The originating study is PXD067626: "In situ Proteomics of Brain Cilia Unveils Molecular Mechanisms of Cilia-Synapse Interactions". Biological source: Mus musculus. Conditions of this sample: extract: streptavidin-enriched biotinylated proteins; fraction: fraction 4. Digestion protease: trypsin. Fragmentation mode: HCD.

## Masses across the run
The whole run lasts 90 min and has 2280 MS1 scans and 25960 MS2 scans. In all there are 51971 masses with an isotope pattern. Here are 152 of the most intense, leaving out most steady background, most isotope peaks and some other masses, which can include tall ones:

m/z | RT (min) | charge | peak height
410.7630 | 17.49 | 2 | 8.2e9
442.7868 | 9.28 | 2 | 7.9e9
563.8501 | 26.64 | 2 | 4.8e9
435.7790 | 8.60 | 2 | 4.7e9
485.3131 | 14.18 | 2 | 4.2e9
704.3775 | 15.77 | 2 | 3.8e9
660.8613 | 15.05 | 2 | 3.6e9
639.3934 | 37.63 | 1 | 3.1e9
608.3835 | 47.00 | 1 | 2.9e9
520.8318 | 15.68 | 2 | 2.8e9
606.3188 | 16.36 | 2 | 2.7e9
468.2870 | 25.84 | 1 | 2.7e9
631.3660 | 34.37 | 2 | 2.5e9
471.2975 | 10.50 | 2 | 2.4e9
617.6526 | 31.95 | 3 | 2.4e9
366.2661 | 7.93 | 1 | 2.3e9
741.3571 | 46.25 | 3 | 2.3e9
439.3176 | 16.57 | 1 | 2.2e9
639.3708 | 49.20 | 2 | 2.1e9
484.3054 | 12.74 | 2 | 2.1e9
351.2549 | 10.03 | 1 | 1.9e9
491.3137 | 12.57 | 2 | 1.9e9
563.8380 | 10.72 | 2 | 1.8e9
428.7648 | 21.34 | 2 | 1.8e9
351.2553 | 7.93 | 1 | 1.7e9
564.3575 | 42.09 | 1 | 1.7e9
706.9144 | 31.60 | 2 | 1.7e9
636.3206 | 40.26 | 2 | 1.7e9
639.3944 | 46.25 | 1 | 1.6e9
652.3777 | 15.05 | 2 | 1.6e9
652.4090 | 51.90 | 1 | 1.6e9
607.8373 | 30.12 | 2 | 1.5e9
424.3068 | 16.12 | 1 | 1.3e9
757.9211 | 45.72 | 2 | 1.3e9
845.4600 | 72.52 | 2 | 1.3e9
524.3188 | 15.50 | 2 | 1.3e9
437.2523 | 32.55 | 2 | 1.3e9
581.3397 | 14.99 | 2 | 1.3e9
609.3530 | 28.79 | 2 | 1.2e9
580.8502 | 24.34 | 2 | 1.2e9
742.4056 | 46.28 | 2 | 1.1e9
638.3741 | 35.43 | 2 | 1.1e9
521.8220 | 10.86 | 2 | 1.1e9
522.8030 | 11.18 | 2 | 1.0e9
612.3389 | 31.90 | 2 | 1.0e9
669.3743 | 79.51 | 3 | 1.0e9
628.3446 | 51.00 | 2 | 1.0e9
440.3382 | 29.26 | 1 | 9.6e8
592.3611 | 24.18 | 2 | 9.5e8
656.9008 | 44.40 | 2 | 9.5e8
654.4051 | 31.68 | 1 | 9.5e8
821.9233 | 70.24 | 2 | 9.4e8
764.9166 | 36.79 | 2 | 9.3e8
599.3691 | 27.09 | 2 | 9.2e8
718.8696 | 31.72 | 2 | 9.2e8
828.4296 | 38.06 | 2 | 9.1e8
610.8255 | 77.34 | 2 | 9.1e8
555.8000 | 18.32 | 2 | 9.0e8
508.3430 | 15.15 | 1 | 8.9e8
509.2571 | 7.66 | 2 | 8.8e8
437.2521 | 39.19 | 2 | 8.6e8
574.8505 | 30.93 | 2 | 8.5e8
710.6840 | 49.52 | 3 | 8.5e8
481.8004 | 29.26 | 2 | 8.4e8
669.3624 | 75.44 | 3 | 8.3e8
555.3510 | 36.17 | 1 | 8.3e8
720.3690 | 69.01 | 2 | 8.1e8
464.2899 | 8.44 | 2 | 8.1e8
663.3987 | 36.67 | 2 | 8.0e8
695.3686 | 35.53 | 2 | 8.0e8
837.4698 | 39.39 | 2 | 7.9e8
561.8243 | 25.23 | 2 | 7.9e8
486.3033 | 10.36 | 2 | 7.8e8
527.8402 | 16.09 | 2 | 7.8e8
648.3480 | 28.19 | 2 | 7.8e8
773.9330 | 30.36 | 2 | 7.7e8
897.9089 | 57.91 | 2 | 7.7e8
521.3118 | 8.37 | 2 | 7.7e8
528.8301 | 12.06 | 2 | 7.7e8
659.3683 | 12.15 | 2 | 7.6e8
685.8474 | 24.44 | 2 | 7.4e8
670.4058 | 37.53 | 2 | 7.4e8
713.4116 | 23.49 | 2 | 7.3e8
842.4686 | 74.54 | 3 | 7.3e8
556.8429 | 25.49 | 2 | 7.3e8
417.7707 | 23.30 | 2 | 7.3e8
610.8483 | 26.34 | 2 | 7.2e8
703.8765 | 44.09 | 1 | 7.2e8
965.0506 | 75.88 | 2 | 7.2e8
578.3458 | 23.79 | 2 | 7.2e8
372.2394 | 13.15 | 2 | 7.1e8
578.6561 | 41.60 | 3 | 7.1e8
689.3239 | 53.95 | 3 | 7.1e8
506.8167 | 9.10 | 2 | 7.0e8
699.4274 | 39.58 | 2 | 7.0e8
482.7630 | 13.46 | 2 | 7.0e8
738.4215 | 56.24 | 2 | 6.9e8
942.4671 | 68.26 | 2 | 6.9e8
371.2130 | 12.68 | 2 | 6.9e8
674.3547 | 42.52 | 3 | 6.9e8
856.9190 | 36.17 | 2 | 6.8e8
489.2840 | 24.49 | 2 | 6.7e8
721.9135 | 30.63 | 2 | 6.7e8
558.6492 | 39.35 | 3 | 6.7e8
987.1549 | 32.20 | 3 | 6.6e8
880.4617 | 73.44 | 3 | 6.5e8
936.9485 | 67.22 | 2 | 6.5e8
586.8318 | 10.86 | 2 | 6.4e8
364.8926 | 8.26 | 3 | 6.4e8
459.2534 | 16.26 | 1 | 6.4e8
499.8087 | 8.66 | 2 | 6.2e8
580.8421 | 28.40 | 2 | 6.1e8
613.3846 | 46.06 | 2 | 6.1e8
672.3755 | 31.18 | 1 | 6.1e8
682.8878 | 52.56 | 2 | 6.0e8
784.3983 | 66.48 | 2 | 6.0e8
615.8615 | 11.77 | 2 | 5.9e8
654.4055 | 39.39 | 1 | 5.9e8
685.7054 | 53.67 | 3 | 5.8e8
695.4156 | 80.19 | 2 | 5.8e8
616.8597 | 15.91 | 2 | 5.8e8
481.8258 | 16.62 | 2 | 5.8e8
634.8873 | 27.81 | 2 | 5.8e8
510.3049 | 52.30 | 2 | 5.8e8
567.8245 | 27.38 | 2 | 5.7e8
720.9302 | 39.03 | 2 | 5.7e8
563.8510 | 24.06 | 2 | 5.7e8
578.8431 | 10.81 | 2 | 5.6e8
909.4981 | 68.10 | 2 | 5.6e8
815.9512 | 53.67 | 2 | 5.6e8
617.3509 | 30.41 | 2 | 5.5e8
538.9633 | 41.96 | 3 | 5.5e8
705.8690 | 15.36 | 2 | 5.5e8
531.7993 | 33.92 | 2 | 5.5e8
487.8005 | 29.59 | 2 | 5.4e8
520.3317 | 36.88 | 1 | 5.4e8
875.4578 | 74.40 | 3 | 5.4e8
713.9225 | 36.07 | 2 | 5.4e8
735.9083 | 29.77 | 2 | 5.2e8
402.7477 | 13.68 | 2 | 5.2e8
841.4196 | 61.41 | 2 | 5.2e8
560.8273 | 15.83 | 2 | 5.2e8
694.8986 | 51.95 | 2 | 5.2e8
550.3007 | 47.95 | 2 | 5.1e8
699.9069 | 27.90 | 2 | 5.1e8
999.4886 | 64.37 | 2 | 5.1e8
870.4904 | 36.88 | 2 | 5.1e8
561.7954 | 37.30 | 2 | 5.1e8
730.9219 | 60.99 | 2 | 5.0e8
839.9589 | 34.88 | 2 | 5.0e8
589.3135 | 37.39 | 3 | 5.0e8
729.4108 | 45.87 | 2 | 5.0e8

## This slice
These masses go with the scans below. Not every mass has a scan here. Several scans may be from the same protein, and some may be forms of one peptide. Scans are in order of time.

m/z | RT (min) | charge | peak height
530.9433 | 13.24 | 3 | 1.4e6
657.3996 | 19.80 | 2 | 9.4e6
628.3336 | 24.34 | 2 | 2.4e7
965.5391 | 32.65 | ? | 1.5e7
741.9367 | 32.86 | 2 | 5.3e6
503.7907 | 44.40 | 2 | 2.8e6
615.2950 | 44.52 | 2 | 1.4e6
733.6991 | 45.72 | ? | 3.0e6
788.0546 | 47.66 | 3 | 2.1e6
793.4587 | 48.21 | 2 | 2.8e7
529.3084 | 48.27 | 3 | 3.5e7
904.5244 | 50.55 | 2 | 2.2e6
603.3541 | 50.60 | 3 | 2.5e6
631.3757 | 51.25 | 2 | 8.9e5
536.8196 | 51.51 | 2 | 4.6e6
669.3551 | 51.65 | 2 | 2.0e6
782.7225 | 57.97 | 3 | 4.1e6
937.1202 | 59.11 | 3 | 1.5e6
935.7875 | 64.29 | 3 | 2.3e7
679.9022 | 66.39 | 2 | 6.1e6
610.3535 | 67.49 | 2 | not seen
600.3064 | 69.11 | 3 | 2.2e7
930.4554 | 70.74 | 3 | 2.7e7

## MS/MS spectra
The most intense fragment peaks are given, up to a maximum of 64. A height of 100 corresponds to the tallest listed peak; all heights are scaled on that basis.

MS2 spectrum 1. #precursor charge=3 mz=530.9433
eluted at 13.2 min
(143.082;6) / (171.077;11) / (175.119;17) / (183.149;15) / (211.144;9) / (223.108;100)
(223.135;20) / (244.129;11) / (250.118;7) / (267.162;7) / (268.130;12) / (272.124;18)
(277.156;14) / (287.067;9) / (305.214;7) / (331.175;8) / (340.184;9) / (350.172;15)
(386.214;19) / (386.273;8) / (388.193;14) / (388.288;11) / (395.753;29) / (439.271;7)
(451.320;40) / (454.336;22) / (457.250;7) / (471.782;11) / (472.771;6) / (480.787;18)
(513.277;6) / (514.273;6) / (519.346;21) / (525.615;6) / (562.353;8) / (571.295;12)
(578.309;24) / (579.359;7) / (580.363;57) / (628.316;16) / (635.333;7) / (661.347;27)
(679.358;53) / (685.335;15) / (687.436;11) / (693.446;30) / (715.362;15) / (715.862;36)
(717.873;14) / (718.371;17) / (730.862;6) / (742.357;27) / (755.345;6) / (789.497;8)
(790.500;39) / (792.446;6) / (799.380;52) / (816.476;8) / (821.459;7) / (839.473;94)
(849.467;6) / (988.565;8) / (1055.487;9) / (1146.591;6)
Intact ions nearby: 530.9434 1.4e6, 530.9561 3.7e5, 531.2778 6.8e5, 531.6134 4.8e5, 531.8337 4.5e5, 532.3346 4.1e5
First choice: [+304.2071]-GSETLGGGGGGAAGT[-18.0106]R, probability 0.85
Protein: Sodium- and chloride-dependent GABA transporter 3 (Slc6a11, P31650)
Labelled peaks:
- y1, 175.119
- y4, 386.214
- y5, 457.250
- y6, 514.273
- y7, 571.295
- y8, 628.316
- y9, 685.335
- y10, 742.357
- y11, 799.380
- b3, 578.309
- b4, 679.358
- b5, 792.446
- b6, 849.467
- b4-H2O, 661.347
- whole tag, 305.214

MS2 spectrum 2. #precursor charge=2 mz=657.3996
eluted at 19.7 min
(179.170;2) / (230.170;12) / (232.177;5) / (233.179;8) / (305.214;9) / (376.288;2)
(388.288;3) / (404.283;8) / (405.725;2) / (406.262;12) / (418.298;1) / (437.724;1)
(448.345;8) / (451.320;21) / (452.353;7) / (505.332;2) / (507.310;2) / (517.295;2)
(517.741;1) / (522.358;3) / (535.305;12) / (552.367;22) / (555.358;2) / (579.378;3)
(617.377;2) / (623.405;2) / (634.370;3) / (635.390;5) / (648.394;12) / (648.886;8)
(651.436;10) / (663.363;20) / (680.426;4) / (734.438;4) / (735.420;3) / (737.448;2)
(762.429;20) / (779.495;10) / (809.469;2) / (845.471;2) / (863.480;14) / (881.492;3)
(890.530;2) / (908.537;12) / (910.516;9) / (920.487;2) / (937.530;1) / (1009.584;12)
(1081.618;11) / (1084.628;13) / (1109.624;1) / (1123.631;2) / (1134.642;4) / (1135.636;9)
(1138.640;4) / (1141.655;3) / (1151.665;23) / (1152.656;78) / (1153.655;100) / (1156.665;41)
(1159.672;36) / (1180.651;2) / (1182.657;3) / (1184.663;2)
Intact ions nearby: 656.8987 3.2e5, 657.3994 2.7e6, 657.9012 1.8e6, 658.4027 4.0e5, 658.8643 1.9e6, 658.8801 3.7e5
First choice: [+304.2071]-TVEGTAK[+304.2071], probability 0.90
Protein: Isoform 2 of Sodium/calcium exchanger 3 (Slc8a3, S4R2P9-2) (or a close relative)
Labelled peaks:
- y1, 451.320
- y2, 522.358
- y3, 623.405
- y4, 680.426
- y5, 809.469
- y6, 908.537
- b1, 406.262
- b2, 505.332
- b3, 634.370
- b6, 863.480
- y6-H2O, 890.530
- b6-H2O, 845.471
- precursor-H2O 2+, 648.394
- precursor-NH3 2+, 648.886
- whole tag, 305.214

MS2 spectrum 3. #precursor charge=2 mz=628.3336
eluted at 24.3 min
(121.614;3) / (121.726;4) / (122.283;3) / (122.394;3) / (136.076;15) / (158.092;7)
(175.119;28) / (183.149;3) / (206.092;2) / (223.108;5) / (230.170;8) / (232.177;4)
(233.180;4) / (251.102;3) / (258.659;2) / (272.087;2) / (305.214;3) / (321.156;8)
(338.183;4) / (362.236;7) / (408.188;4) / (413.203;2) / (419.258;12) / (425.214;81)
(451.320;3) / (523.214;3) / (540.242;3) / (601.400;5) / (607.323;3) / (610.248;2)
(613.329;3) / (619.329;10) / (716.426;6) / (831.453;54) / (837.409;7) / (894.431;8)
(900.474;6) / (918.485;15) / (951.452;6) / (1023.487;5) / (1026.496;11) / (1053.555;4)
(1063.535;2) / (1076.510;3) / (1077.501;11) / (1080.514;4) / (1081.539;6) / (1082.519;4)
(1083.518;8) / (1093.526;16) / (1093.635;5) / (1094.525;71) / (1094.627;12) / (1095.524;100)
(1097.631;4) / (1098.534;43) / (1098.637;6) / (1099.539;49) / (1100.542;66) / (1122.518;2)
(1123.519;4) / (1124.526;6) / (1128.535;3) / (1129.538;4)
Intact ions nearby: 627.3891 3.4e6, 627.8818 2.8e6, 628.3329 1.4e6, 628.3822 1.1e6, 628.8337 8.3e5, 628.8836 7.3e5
First choice: [+304.2071]-GGPLSDSYR, probability 0.99
Protein: Carbonic anhydrase 2 (Ca2, P00920)
Labelled peaks:
- y1, 175.119
- y2, 338.183
- y3, 425.214
- y4, 540.242
- y7, 837.409
- y8, 894.431
- b1, 362.236
- b2, 419.258
- b5, 716.426
- b6, 831.453
- b7, 918.485
- b8, 1081.539
- y1-NH3, 158.092
- y2-NH3, 321.156
- y3-NH3, 408.188
- y4-NH3, 523.214
- y5-NH3, 610.248
- b7-H2O, 900.474
- b8-H2O, 1063.535
- a8, 1053.555
- precursor-H2O 2+, 619.329
- internal PLSD, 413.203
- imm Y, 136.076
- whole tag, 305.214

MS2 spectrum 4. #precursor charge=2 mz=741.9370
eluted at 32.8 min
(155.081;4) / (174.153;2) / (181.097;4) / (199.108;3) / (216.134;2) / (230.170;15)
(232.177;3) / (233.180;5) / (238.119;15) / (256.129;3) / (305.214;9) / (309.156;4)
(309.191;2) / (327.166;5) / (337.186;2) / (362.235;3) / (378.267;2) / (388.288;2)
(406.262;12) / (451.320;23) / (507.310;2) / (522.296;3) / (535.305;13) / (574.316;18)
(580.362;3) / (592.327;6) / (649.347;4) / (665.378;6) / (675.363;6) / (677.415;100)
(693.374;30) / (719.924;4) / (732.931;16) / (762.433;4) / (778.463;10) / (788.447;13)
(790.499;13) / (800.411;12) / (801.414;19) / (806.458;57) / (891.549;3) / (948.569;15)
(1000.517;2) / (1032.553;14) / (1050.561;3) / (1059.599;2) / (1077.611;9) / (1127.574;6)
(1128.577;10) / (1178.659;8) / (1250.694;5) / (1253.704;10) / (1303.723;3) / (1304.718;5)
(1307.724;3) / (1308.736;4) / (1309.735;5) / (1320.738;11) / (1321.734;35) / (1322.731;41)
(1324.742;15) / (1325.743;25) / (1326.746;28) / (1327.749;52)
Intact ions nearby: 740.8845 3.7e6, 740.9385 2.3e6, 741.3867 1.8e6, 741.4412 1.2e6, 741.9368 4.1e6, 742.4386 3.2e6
First choice: [+304.2071]-TEGTLPEK[+304.2071], probability 0.99
Protein: Sodium- and chloride-dependent GABA transporter 3 (Slc6a11, P31650)
Labelled peaks:
- y1, 451.320
- y2, 580.362
- y3, 677.415
- y4, 790.499
- y5, 891.549
- y6, 948.569
- y7, 1077.611
- b1, 406.262
- b2, 535.305
- b3, 592.327
- b4, 693.374
- b5, 806.458
- b7, 1032.553
- y7-H2O, 1059.599
- b3-H2O, 574.316
- b4-H2O, 675.363
- b5-H2O, 788.447
- a1, 378.267
- a2, 507.310
- a4, 665.378
- a5, 778.463
- precursor-H2O 2+, 732.931
- whole tag, 305.214

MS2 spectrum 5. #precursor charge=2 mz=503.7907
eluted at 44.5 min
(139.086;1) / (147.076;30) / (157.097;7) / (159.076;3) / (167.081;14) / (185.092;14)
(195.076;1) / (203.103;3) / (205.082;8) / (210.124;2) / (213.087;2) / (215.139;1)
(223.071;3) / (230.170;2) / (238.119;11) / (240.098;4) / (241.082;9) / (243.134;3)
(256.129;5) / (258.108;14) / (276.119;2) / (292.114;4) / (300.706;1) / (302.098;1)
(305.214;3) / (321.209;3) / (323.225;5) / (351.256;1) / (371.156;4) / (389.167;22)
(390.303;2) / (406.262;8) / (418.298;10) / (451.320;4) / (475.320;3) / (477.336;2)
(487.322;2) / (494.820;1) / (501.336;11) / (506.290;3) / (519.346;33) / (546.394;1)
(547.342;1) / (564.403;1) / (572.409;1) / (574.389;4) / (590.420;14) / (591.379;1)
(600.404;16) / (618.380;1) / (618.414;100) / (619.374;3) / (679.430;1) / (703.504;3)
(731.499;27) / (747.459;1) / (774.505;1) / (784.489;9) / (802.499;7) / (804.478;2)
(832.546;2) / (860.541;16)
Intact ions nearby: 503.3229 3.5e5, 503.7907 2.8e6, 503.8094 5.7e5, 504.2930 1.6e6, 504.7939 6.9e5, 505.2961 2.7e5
First choice: [+304.2071]-LTVPSAD, probability 0.95
Protein: Sodium- and chloride-dependent GABA transporter 3 (Slc6a11, P31650)
Labelled peaks:
- y2, 205.082
- y3, 292.114
- y4, 389.167
- b1, 418.298
- b2, 519.346
- b3, 618.414
- b5, 802.499
- y4-H2O, 371.156
- b2-H2O, 501.336
- b3-H2O, 600.404
- b5-H2O, 784.489
- a1, 390.303
- a3, 590.420
- a5, 774.505
- internal PS-CO, 157.097
- internal SA, 159.076
- internal PS-H2O, 167.081
- internal PS, 185.092
- internal PSA-H2O, 238.119
- internal PSA, 256.129
- whole tag, 305.214

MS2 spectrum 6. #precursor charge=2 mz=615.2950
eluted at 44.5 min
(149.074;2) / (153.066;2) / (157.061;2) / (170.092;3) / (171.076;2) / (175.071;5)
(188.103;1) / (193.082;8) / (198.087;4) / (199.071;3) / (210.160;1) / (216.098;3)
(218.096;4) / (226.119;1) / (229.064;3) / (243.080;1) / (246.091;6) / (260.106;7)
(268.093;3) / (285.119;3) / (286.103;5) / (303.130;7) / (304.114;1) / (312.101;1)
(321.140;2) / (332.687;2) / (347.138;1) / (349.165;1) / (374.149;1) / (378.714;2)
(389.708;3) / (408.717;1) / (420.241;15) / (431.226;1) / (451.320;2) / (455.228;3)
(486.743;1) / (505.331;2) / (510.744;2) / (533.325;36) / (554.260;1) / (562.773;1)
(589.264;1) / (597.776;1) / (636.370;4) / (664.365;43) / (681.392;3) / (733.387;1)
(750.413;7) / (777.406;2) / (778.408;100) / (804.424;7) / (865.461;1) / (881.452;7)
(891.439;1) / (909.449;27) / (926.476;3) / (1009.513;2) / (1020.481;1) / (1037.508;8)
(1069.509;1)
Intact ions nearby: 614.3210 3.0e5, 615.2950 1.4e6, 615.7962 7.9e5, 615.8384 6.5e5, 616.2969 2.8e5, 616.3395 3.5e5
First choice: [+304.2071]-DLMNMQSS, probability 0.99
Protein: Protein DOP1B (Dop1b, Q3UHQ6)
Labelled peaks:
- y2, 193.082
- y3, 321.140
- b1, 420.241
- b2, 533.325
- b3, 664.365
- b4, 778.408
- b5, 909.449
- b6, 1037.508
- y2-H2O, 175.071
- y3-H2O, 303.130
- y3-NH3, 304.114
- b5-H2O, 891.439
- b6-NH3, 1020.481
- a2, 505.331
- a3, 636.370
- a4, 750.413
- a5, 881.452
- a6, 1009.513
- internal QS-CO, 188.103
- internal QS-H2O, 198.087
- internal QS, 216.098
- internal MN-CO, 218.096
- internal MN, 246.091
- internal MQ, 260.106
- internal MQS, 347.138
- internal NMQ, 374.149

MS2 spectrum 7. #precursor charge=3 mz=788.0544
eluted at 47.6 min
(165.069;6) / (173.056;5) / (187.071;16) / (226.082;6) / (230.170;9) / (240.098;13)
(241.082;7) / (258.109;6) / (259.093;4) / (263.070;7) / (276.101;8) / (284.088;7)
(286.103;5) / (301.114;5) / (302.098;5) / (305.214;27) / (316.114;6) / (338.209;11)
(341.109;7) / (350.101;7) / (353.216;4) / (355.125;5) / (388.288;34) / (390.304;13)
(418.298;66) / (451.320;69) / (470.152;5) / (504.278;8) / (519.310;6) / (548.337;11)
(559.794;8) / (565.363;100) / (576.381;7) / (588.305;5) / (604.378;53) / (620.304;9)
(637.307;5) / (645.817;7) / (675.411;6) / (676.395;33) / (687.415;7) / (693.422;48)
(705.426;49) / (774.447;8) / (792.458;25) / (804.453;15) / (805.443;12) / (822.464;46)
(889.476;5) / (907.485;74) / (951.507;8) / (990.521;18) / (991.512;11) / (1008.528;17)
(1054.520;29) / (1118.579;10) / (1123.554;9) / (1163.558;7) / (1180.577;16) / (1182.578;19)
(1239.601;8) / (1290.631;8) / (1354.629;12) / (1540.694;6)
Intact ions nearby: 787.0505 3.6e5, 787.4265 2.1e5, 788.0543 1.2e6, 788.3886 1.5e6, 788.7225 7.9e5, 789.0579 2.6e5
First choice: [+304.2071]-LWTSDM[+15.9949]QGDGEEQNK[+304.2071], probability 0.99
Protein: 14-3-3 protein epsilon (Ywhae, P62259)
Labelled peaks:
- y1, 451.320
- y2, 565.363
- y3, 693.422
- y4, 822.464
- y5, 951.507
- y6, 1008.528
- y7, 1123.554
- y8, 1180.577
- b1, 418.298
- b2, 604.378
- b3, 705.426
- b4, 792.458
- b5, 907.485
- b6, 1054.520
- b7, 1182.578
- b8, 1239.601
- b9, 1354.629
- b11, 1540.694
- y2-NH3, 548.337
- y3-H2O, 675.411
- y3-NH3, 676.395
- y4-H2O, 804.453
- y4-NH3, 805.443
- y6-H2O, 990.521
- y8-NH3, 1163.558
- y9-H2O, 1290.631
- y9-H2O 2+, 645.817
- b3-H2O, 687.415
- b4-H2O, 774.447
- b5-H2O, 889.476
- b7-CH4SO, 1118.579
- a1, 390.304
- a2, 576.381
- internal GD, 173.056
- internal GE, 187.071
- internal EQ-H2O, 240.098
- internal EE-H2O, 241.082
- internal EQ, 258.109
- internal EE, 259.093
- internal DM[+15.9949], 263.070
- internal M[+15.9949]Q, 276.101
- internal DGE-H2O, 284.088
- internal QGD, 301.114
- internal DGE, 302.098
- internal GEE, 316.114
- internal SDM[+15.9949], 350.101
- whole tag, 305.214

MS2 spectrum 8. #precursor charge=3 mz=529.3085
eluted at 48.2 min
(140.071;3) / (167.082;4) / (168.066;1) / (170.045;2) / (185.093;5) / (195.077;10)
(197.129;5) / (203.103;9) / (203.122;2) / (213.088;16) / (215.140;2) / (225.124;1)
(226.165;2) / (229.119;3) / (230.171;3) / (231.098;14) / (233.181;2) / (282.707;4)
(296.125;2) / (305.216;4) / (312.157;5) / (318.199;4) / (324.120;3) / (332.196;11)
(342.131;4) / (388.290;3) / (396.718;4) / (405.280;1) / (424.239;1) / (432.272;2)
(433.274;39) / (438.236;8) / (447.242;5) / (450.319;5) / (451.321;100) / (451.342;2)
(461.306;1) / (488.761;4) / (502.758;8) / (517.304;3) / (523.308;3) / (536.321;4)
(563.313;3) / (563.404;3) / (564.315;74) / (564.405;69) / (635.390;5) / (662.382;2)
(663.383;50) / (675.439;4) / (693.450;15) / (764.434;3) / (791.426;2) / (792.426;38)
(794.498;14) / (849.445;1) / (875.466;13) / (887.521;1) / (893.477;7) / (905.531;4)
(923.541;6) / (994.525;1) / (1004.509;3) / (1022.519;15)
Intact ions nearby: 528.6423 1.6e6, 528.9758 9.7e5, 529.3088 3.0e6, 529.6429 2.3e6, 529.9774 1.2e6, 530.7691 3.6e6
First choice: [+304.2071]-QMVETELK[+304.2071], probability 0.99
Protein: 14-3-3 protein epsilon (Ywhae, P62259)
Labelled peaks:
- y1, 451.321
- y1 2+, 226.165
- y2, 564.405
- y2 2+, 282.707
- y3, 693.450
- y4, 794.498
- y5, 923.541
- b1, 433.274
- b2, 564.315
- b3, 663.383
- b4, 792.426
- b5, 893.477
- b6, 1022.519
- y3-H2O, 675.439
- y5-H2O, 905.531
- b5-H2O, 875.466
- b6-H2O, 1004.509
- a1, 405.280
- a2, 536.321
- a3, 635.390
- a4, 764.434
- a6, 994.525
- precursor-H2O 3+, 523.308
- internal ET-CO, 203.103
- internal ET-H2O, 213.088
- internal VE, 229.119
- internal ET, 231.098
- whole tag, 305.216

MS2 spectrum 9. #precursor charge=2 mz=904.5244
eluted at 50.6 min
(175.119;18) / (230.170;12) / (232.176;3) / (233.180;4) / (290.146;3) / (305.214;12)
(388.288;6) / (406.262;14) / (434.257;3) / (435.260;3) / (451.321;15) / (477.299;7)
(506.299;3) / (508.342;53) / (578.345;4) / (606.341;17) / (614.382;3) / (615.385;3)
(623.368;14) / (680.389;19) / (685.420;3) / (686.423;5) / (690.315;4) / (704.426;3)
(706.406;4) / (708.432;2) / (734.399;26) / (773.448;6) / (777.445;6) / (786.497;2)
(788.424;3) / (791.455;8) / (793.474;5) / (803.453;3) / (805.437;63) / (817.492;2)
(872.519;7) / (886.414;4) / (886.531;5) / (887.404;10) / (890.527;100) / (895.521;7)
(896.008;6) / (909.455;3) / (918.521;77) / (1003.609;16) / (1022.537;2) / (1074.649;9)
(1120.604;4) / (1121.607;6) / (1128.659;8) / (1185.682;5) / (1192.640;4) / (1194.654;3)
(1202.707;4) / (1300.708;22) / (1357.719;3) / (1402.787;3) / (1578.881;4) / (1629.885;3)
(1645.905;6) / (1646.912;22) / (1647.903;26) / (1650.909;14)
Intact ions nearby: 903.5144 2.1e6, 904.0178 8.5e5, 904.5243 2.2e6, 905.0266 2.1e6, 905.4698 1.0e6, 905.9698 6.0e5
First choice: [+304.2071]-TAEQALPLGN[+0.9840]GK[+304.2071], probability 0.99
Protein: Sodium- and chloride-dependent GABA transporter 3 (Slc6a11, P31650)
Labelled peaks:
- y1, 451.321
- y2, 508.342
- y3, 623.368
- y4, 680.389
- y5, 793.474
- y6, 890.527
- y7, 1003.609
- y8, 1074.649
- y9, 1202.707
- y11, 1402.787
- b1, 406.262
- b2, 477.299
- b3, 606.341
- b4, 734.399
- b5, 805.437
- b6, 918.521
- b8, 1128.659
- b9, 1185.682
- b10, 1300.708
- b11, 1357.719
- a3, 578.345
- a4, 706.406
- a5, 777.445
- precursor-H2O 2+, 895.521
- precursor-NH3 2+, 896.008
- whole tag, 305.214

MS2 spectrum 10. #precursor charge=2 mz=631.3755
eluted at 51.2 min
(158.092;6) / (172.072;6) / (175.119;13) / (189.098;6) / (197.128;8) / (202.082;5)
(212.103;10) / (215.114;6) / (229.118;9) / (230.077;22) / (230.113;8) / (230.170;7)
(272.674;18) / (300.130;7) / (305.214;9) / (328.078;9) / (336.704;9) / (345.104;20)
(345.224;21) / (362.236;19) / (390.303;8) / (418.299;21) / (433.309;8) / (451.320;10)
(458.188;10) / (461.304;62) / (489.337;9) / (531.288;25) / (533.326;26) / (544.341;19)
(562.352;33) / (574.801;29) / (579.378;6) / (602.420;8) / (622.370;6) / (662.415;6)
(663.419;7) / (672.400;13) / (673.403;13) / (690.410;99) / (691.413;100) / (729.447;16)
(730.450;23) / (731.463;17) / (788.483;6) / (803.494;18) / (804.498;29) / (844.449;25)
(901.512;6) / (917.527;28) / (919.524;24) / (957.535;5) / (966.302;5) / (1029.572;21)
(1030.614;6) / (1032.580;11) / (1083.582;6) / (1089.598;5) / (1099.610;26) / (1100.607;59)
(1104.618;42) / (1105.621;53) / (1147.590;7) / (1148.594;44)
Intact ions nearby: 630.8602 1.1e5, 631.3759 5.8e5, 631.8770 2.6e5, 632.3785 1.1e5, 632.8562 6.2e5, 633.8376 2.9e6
First choice: [+304.2071]-IALEGEIGR, probability 0.99
Protein: Membrane-associated guanylate kinase, WW and PDZ domain-containing protein 3 (Magi3, Q9EQJ9)
Labelled peaks:
- y1, 175.119
- y3, 345.224
- y5, 531.288
- y8, 844.449
- b1, 418.299
- b2, 489.337
- b3, 602.420
- b4, 731.463
- b5, 788.483
- b6, 917.527
- b7, 1030.614
- y1-NH3, 158.092
- y2-NH3, 215.114
- a1, 390.303
- precursor-H2O 2+, 622.370
- whole tag, 305.214

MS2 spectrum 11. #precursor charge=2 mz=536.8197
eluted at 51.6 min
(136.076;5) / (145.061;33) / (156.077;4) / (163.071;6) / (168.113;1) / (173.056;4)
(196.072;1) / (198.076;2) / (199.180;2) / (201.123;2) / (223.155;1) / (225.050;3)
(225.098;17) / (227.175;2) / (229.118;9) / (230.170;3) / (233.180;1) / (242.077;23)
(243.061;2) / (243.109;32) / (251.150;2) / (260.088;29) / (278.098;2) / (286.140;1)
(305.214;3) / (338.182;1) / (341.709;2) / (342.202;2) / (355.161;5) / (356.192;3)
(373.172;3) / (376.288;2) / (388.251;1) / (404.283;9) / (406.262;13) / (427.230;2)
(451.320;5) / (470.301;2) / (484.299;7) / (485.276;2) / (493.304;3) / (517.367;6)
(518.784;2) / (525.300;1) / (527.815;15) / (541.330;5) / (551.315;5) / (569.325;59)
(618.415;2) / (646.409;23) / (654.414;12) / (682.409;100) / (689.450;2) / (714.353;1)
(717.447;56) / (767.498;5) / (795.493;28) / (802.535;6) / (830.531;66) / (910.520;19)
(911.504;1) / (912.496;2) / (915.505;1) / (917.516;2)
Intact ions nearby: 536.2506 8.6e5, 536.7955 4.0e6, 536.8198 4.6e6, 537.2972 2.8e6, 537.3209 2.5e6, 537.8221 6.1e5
First choice: [+304.2071]-VLEALHS, probability 0.99
Protein: Carbonic anhydrase 2 (Ca2, P00920) (or a close relative)
Labelled peaks:
- y2, 243.109
- y3, 356.192
- y4, 427.230
- b1, 404.283
- b2, 517.367
- b3, 646.409
- b4, 717.447
- b5, 830.531
- b6 2+, 484.299
- y2-H2O, 225.098
- y3-H2O, 338.182
- a1, 376.288
- a3, 618.415
- a4, 689.450
- a5, 802.535
- precursor-H2O 2+, 527.815
- whole tag, 305.214

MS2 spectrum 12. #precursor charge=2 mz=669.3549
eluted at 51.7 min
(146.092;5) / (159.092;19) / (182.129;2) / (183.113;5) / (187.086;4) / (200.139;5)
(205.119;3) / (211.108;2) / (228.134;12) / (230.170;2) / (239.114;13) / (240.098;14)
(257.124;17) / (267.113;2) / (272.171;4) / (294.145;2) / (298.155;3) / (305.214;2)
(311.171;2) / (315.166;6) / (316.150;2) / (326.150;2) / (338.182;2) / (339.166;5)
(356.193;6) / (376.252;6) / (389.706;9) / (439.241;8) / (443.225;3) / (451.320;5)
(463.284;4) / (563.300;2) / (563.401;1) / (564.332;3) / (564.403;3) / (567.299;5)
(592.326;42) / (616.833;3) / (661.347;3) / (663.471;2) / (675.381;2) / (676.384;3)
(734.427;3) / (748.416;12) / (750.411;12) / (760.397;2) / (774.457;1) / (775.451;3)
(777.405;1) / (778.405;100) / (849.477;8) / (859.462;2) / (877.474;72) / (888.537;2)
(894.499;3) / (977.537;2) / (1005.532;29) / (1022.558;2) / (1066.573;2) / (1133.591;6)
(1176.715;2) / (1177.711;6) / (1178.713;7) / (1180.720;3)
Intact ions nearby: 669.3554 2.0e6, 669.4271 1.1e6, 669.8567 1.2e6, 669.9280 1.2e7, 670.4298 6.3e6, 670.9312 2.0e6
First choice: [+304.2071]-ASEWVQQVS, probability 0.99
Protein: Alanine--tRNA ligase, cytoplasmic (Aars1, Q8BGQ7)
Labelled peaks:
- y2, 205.119
- b1, 376.252
- b2, 463.284
- b3, 592.326
- b4, 778.405
- b5, 877.474
- b6, 1005.532
- b7, 1133.591
- y3-H2O, 315.166
- y3-NH3, 316.150
- y4-H2O, 443.225
- b4-H2O, 760.397
- b5-H2O, 859.462
- a3, 564.332
- a4, 750.411
- a5, 849.477
- a6, 977.537
- internal VQ-CO, 200.139
- internal VQ, 228.134
- internal QQ, 257.124
- internal VQQ, 356.193
- imm W, 159.092
- whole tag, 305.214

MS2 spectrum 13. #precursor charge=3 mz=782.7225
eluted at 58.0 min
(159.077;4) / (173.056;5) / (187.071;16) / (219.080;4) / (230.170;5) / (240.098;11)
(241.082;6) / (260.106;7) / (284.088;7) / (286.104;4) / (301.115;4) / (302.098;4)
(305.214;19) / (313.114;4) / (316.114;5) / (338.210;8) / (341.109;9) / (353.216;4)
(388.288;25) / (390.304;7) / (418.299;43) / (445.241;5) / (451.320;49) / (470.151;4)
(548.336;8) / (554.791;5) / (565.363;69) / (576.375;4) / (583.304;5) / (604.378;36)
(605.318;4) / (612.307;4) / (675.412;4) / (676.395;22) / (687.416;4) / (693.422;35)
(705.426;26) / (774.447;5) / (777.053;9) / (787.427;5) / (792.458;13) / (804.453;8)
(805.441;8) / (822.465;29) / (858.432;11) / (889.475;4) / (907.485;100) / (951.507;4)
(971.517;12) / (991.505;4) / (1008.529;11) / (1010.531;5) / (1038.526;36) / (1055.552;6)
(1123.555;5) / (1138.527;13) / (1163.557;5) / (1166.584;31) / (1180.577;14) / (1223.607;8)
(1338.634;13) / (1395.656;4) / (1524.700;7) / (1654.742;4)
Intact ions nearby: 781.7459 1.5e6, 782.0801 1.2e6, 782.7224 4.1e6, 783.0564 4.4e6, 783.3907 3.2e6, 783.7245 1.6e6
Relative to scan 7, the neutral mass is about 16.00 Da lighter. Shared peaks include that scan's y1, y2, y3, y4, y5, y6, y7 and y8. Moved by the same mass: scan 7's b6 to 1038.526, b7 to 1166.584, b8 to 1223.607, b9 to 1338.634, b11 to 1524.700.
First choice: [+304.2071]-LWTSDMQGDGEEQNK[+304.2071], probability 0.99
Protein: 14-3-3 protein epsilon (Ywhae, P62259)
Labelled peaks:
- y1, 451.320
- y2, 565.363
- y3, 693.422
- y4, 822.465
- y5, 951.507
- y6, 1008.529
- y7, 1123.555
- y8, 1180.577
- b1, 418.299
- b2, 604.378
- b3, 705.426
- b4, 792.458
- b5, 907.485
- b6, 1038.526
- b7, 1166.584
- b8, 1223.607
- b9, 1338.634
- b10, 1395.656
- b11, 1524.700
- y2-NH3, 548.336
- y3-H2O, 675.412
- y3-NH3, 676.395
- y4-H2O, 804.453
- y4-NH3, 805.441
- y6-NH3, 991.505
- y8-NH3, 1163.557
- b3-H2O, 687.416
- b4-H2O, 774.447
- b5-H2O, 889.475
- a1, 390.304
- a6, 1010.531
- precursor-NH3 3+, 777.053
- internal GE-CO, 159.077
- internal GD, 173.056
- internal GE, 187.071
- internal MQ, 260.106
- internal DGE-H2O, 284.088
- internal QGD, 301.115
- internal DGE, 302.098
- internal GEE, 316.114
- whole tag, 305.214

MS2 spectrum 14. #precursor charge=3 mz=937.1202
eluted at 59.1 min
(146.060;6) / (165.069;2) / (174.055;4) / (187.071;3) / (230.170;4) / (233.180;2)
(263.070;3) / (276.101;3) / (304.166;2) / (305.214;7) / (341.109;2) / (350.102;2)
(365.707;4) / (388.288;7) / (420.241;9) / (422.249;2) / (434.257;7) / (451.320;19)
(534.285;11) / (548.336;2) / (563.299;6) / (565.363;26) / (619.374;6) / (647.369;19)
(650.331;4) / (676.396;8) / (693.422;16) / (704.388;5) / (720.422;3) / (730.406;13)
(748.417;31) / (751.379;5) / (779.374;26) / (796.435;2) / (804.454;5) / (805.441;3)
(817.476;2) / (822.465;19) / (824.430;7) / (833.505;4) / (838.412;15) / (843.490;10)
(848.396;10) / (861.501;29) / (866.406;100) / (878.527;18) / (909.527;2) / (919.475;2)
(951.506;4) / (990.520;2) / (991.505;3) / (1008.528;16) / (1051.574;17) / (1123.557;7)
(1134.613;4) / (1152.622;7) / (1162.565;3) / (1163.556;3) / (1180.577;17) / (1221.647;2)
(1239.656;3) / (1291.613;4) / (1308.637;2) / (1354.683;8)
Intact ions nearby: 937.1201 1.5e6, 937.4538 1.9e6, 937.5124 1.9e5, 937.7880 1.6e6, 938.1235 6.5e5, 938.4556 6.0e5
Against scan 7, the neutral mass is about 447.20 Da heavier. Shared peaks include that scan's y1, y2, y3, y4, y5, y6, y7 and y8. Moved by the same mass: scan 7's b2 to 1051.574 (b6 here), b3 to 1152.622 (b7 here), b4 to 1239.656 (b8 here), b5 to 1354.683 (b9 here).
First choice: [+304.2071]-DNLTLW[+3.9949]TSDM[+15.9949]QGDGEEQNK[+304.2071], probability 0.90
Protein: 14-3-3 protein epsilon (Ywhae, P62259)
Labelled peaks:
- y1, 451.320
- y2, 565.363
- y3, 693.422
- y4, 822.465
- y5, 951.506
- y6, 1008.528
- y7, 1123.557
- y8, 1180.577
- y9, 1308.637
- b1, 420.241
- b2, 534.285
- b3, 647.369
- b4, 748.417
- b5, 861.501
- b6, 1051.574
- b7, 1152.622
- b8, 1239.656
- b9, 1354.683
- y2-NH3, 548.336
- y3-NH3, 676.396
- y4-H2O, 804.454
- y4-NH3, 805.441
- y6-H2O, 990.520
- y6-NH3, 991.505
- y8-H2O, 1162.565
- y8-NH3, 1163.556
- y9-NH3, 1291.613
- b4-H2O, 730.406
- b5-H2O, 843.490
- b7-H2O, 1134.613
- b8-H2O, 1221.647
- a3, 619.374
- a4, 720.422
- a5, 833.505
- internal GE, 187.071
- internal DM[+15.9949], 263.070
- internal M[+15.9949]Q, 276.101
- internal LW[+3.9949], 304.166
- internal SDM[+15.9949], 350.102
- whole tag, 305.214

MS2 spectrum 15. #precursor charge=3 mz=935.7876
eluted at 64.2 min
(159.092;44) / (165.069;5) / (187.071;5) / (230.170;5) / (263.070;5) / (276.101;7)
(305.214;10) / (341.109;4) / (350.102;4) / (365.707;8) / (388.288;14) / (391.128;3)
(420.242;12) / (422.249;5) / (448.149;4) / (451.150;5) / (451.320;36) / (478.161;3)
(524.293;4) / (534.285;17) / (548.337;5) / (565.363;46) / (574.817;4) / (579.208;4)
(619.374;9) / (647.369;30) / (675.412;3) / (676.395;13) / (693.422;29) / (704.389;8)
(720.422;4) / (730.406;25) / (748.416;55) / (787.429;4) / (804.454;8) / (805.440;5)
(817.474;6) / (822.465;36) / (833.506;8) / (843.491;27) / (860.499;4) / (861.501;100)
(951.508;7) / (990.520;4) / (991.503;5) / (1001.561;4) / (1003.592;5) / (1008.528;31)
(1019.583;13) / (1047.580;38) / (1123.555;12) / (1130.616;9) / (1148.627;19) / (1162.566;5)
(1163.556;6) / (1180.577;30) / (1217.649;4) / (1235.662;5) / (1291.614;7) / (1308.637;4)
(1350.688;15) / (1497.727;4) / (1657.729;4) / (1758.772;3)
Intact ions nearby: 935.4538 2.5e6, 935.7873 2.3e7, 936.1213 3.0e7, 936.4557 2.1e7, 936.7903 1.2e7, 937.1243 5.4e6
Compared with scan 14, the neutral mass is about 4.00 Da lighter. Recurring here: that scan's y2, y3, y4, y5, y6, y7, y8 and y9. Shifted by that mass: scan 14's b6 to 1047.580, b7 to 1148.627, b8 to 1235.662, b9 to 1350.688.
First choice: [+304.2071]-DNLTLWTSDM[+15.9949]QGDGEEQNK[+304.2071], probability 0.99
Protein: 14-3-3 protein epsilon (Ywhae, P62259)
Labelled peaks:
- y1, 451.320
- y2, 565.363
- y3, 693.422
- y4, 822.465
- y5, 951.508
- y6, 1008.528
- y7, 1123.555
- y8, 1180.577
- y9, 1308.637
- y12, 1657.729
- y13, 1758.772
- b1, 420.242
- b2, 534.285
- b3, 647.369
- b4, 748.416
- b5, 861.501
- b6, 1047.580
- b7, 1148.627
- b8, 1235.662
- b9, 1350.688
- b10, 1497.727
- y2-NH3, 548.337
- y3-H2O, 675.412
- y3-NH3, 676.395
- y4-H2O, 804.454
- y4-NH3, 805.440
- y6-H2O, 990.520
- y6-NH3, 991.503
- y8-H2O, 1162.566
- y8-NH3, 1163.556
- y9-NH3, 1291.614
- b4-H2O, 730.406
- b5-H2O, 843.491
- b7-H2O, 1130.616
- b8-H2O, 1217.649
- a3, 619.374
- a4, 720.422
- a5, 833.506
- a6, 1019.583
- internal GE, 187.071
- internal DM[+15.9949], 263.070
- internal M[+15.9949]Q, 276.101
- internal SDM[+15.9949], 350.102
- internal DM[+15.9949]Q, 391.128
- internal DM[+15.9949]QG, 448.149
- internal TSDM[+15.9949], 451.150
- internal SDM[+15.9949]Q, 478.161
- imm W, 159.092
- whole tag, 305.214

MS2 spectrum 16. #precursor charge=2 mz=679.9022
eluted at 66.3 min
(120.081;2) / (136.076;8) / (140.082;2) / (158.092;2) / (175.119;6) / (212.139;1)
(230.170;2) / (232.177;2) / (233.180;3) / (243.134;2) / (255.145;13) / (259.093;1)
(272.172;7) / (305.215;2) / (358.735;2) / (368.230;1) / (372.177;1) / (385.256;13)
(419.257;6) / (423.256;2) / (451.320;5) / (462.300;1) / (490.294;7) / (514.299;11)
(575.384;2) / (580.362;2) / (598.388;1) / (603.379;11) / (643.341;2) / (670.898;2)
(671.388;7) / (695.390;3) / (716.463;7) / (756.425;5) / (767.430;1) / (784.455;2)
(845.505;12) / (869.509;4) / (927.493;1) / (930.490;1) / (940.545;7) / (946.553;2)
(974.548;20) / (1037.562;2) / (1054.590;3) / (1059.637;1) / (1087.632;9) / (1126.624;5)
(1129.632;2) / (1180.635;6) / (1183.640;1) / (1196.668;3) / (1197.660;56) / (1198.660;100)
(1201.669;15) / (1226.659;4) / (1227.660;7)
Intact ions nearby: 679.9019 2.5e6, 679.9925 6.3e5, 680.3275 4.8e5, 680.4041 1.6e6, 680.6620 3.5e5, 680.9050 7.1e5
First choice: [+304.2071]-NAILEELPR, probability 0.99
Protein: Protein DOP1B (Dop1b, Q3UHQ6)
Labelled peaks:
- y1, 175.119
- y2, 272.172
- y3, 385.256
- y4, 514.299
- y5, 643.341
- y6, 756.425
- y7, 869.509
- y8, 940.545
- b1, 419.257
- b2, 490.294
- b3, 603.379
- b4, 716.463
- b5, 845.505
- b6, 974.548
- b7, 1087.632
- y1-NH3, 158.092
- y2-NH3, 255.145
- y3-NH3, 368.230
- a2, 462.300
- a3, 575.384
- a6, 946.553
- a7, 1059.637
- precursor-H2O 2+, 670.898
- precursor-NH3 2+, 671.388
- internal LEE, 372.177
- whole tag, 305.215

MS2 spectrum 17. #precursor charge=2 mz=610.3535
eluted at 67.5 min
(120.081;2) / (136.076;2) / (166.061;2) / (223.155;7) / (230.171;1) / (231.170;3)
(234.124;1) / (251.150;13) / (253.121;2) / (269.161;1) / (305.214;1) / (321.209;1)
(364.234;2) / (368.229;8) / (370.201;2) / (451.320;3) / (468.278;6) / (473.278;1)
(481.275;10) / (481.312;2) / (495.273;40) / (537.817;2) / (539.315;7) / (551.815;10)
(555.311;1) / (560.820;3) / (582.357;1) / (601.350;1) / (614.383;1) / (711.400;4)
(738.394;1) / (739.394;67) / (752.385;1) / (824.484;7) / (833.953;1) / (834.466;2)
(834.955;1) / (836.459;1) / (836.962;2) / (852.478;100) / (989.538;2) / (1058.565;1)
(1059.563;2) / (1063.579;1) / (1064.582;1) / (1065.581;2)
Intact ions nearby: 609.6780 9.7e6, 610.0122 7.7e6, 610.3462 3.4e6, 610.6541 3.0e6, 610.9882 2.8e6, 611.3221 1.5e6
First choice: [+304.2071]-YAAELHLV, probability 0.99
Protein: Carbonic anhydrase 2 (Ca2, P00920) (or a close relative)
Labelled peaks:
- y2, 231.170
- y3, 368.229
- y4, 481.312
- b1, 468.278
- b2, 539.315
- b4, 739.394
- b5, 852.478
- b6, 989.538
- b6 2+, 495.273
- b7 2+, 551.815
- b5-H2O, 834.466
- a3, 582.357
- a4, 711.400
- a5, 824.484
- precursor-H2O 2+, 601.350
- internal LH-CO, 223.155
- internal LH, 251.150
- internal LHL, 364.234
- imm Y, 136.076
- whole tag, 305.214

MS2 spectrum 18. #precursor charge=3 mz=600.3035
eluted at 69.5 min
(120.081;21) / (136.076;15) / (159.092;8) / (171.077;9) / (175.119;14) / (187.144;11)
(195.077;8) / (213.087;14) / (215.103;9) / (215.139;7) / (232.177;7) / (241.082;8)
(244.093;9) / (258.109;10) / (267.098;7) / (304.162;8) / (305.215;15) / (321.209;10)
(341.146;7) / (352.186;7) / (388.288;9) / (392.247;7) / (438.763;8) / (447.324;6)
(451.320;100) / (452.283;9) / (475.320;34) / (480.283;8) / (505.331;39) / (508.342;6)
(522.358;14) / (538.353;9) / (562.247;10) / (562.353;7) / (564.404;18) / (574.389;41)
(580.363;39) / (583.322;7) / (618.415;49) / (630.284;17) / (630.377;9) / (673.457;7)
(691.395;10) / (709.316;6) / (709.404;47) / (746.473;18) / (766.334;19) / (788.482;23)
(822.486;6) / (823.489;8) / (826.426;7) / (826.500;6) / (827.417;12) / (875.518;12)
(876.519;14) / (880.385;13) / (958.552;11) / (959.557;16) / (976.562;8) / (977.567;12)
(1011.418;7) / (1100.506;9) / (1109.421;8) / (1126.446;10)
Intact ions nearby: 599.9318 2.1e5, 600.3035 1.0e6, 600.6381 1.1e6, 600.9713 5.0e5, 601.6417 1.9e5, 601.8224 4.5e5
First choice: [+304.2071]-GLVVDMNGFEEER, probability 0.99
Protein: Alanine--tRNA ligase, cytoplasmic (Aars1, Q8BGQ7)
Labelled peaks:
- y1, 175.119
- y2, 304.162
- y4, 562.247
- y5, 709.316
- y6, 766.334
- y7, 880.385
- y8, 1011.418
- y9, 1126.446
- b2, 475.320
- b3, 574.389
- b4, 673.457
- b5, 788.482
- y9-NH3, 1109.421
- a2, 447.324
- imm F, 120.081
- whole tag, 305.215

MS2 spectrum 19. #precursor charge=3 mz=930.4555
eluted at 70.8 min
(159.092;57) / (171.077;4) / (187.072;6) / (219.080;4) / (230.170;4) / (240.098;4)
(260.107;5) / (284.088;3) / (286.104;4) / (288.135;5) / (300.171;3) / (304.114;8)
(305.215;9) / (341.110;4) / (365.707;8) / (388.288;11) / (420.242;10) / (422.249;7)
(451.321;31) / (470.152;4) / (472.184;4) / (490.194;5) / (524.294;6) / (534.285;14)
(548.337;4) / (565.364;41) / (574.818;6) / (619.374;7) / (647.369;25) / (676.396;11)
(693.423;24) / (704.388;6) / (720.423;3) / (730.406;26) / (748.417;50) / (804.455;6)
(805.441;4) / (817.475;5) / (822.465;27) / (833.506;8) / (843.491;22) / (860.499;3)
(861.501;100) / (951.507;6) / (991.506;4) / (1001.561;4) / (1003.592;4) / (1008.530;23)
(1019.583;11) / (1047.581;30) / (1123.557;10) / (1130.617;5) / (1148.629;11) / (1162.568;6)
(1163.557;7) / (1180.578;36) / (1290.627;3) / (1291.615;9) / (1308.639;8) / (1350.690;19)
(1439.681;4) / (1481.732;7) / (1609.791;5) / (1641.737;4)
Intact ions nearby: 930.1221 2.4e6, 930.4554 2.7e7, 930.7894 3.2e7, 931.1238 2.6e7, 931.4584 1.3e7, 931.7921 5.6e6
Relative to scan 15, the neutral mass is about 16.00 Da lighter. Shared peaks include that scan's y2, y3, y4, y5, y6, y7, y8 and y9. Shifted by that mass: scan 15's b10 to 1481.732, y12 to 1641.737.
First choice: [+304.2071]-DNLTLWTSDMQGDGEEQNK[+304.2071], probability 0.99
Protein: 14-3-3 protein epsilon (Ywhae, P62259)
Labelled peaks:
- y1, 451.321
- y2, 565.364
- y3, 693.423
- y4, 822.465
- y5, 951.507
- y6, 1008.530
- y7, 1123.557
- y8, 1180.578
- y9, 1308.639
- y10, 1439.681
- y12, 1641.737
- b1, 420.242
- b2, 534.285
- b3, 647.369
- b4, 748.417
- b5, 861.501
- b6, 1047.581
- b7, 1148.629
- b9, 1350.690
- b10, 1481.732
- b11, 1609.791
- y2-NH3, 548.337
- y3-NH3, 676.396
- y4-H2O, 804.455
- y4-NH3, 805.441
- y6-NH3, 991.506
- y8-H2O, 1162.568
- y8-NH3, 1163.557
- y9-H2O, 1290.627
- y9-NH3, 1291.615
- b4-H2O, 730.406
- b5-H2O, 843.491
- b7-H2O, 1130.617
- a3, 619.374
- a4, 720.423
- a5, 833.506
- a6, 1019.583
- internal GE, 187.072
- internal MQ, 260.107
- internal TSD-H2O, 286.104
- internal WT, 288.135
- internal LW, 300.171
- internal TSD, 304.114
- internal WTSD, 490.194
- imm W, 159.092
- whole tag, 305.215

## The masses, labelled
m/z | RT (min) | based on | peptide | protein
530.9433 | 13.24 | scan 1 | [+304.2071]-GSETLGGGGGGAAGT[-18.0106]R | Slc6a11
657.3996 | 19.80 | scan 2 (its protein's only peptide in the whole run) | [+304.2071]-TVEGTAK[+304.2071] | Slc8a3 (or a close relative) (rests on one peptide)
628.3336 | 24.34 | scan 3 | [+304.2071]-GGPLSDSYR | Ca2
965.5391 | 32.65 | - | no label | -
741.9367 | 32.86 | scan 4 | [+304.2071]-TEGTLPEK[+304.2071] | Slc6a11
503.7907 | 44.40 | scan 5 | [+304.2071]-LTVPSAD | Slc6a11
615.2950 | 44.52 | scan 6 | [+304.2071]-DLMNMQSS | Dop1b
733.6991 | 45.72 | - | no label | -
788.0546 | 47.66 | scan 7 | [+304.2071]-LWTSDM[+15.9949]QGDGEEQNK[+304.2071] | Ywhae
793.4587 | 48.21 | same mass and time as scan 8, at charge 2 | [+304.2071]-QMVETELK[+304.2071] | Ywhae
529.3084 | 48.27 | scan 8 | [+304.2071]-QMVETELK[+304.2071] | Ywhae
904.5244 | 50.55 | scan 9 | [+304.2071]-TAEQALPLGN[+0.9840]GK[+304.2071] | Slc6a11
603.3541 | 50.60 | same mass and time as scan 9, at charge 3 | [+304.2071]-TAEQALPLGN[+0.9840]GK[+304.2071] | Slc6a11
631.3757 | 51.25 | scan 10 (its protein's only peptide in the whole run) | [+304.2071]-IALEGEIGR | Magi3 (rests on one peptide)
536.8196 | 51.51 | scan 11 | [+304.2071]-VLEALHS | Ca2 (or a close relative)
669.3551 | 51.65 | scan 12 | [+304.2071]-ASEWVQQVS | Aars1
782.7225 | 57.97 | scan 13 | [+304.2071]-LWTSDMQGDGEEQNK[+304.2071] | Ywhae
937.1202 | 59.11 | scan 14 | [+304.2071]-DNLTLW[+3.9949]TSDM[+15.9949]QGDGEEQNK[+304.2071] | Ywhae
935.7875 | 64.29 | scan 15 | [+304.2071]-DNLTLWTSDM[+15.9949]QGDGEEQNK[+304.2071] | Ywhae
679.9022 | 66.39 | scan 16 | [+304.2071]-NAILEELPR | Dop1b
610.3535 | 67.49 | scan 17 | [+304.2071]-YAAELHLV | Ca2 (or a close relative)
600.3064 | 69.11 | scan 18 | [+304.2071]-GLVVDMNGFEEER | Aars1
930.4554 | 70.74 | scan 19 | [+304.2071]-DNLTLWTSDMQGDGEEQNK[+304.2071] | Ywhae

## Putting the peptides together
- Scans 1, 4, 5 and 9: 4 peptides of Sodium- and chloride-dependent GABA transporter 3 (Slc6a11, P31650). These scans cover residues 2-13, 20-35, 571-578 and 582-588 of its 627 residues.
- Scans 3, 11 and 17: 3 peptides of Carbonic anhydrase 2 (Ca2, P00920). These scans cover residues 81-89, 114-121 and 159-165 of its 260 residues. 2 of the peptides could also come from a close relative.
- Scans 6 and 16: 2 peptides of Protein DOP1B (Dop1b, Q3UHQ6). These scans cover residues 1617-1625 and 2006-2013 of its 2295 residues.
- Scans 7, 8, 13, 14, 15 and 19: 3 peptides of 14-3-3 protein epsilon (Ywhae, P62259). These scans cover residues 87-94 and 226-244 of its 255 residues.
- Scans 12 and 18: 2 peptides of Alanine--tRNA ligase, cytoplasmic (Aars1, Q8BGQ7). These scans cover residues 433-445 and 916-924 of its 968 residues.